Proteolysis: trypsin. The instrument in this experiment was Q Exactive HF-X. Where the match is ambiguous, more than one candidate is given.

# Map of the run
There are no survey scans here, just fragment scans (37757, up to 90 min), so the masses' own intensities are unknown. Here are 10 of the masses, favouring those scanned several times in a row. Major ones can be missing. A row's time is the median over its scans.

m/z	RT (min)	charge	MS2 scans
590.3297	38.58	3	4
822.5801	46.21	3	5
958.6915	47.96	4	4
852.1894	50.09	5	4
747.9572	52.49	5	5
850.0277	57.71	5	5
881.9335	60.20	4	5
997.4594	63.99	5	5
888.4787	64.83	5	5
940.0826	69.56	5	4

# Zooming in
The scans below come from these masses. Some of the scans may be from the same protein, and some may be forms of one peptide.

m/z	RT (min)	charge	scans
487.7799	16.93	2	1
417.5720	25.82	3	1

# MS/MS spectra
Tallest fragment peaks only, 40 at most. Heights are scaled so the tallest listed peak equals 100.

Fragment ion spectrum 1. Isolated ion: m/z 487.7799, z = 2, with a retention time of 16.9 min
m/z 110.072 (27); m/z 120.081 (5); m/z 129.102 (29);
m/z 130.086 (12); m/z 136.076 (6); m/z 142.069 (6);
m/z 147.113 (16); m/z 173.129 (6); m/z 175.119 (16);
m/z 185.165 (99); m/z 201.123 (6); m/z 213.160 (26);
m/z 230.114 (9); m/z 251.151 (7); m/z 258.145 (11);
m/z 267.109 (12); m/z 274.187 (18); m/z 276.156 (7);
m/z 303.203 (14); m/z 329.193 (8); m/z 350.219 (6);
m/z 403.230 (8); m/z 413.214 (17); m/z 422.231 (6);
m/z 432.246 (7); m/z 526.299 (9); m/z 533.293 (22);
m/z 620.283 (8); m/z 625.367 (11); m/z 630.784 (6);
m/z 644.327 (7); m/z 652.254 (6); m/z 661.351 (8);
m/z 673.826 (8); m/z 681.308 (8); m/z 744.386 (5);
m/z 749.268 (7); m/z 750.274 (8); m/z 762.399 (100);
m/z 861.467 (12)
Plausible peptides: {"LVTQTEGVK": "99%"}
Ion assignments: 129.102: y1-H2O, 130.086: y1-NH3, 147.113: y1, 173.129: int(VT-CO), 185.165: a2, 201.123: int(VT), 213.160: b2, 230.114: int(TQ), 258.145: y5-H2O²⁺, 303.203: y3, 422.231: y8-H2O²⁺, 432.246: y4, 533.293: y5, 644.327: y6-NH3, 661.351: y6, 744.386: y7-H2O, 762.399: y7, 861.467: y8

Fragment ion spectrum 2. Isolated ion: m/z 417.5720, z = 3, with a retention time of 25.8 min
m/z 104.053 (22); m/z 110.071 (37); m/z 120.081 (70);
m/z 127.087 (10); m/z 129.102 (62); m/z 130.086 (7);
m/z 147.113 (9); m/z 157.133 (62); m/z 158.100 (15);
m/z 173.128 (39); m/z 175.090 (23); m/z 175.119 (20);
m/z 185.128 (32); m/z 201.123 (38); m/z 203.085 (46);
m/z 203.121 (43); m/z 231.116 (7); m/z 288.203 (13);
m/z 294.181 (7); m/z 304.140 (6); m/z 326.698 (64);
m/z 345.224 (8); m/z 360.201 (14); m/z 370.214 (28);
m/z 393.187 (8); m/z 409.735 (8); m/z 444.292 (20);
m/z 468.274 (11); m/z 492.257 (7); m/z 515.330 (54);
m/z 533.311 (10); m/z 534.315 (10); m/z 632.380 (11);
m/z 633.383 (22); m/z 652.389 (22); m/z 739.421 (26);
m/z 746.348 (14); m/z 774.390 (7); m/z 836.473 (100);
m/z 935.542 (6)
Plausible peptides: {"LAMVPSHAVVAR": "99%"}
Ion assignments: 104.053: imm M, 110.071: imm H, 157.133: a2, 175.090: int(AM-CO), 175.119: y1, 185.128: b2, 203.085: int(AM), 203.121: int(MV-CO), 231.116: int(MV), 326.698: y6²⁺, 345.224: y3, 370.214: y7²⁺, 393.187: int(PSHA), 409.735: y8-H2O²⁺, 444.292: y4, 468.274: y9²⁺, 492.257: int(PSHAV), 515.330: y5, 652.389: y6, 739.421: y7, 836.473: y8, 935.542: y9

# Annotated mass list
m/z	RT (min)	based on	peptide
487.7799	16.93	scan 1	LVTQTEGVK
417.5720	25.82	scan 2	LAMVPSHAVVAR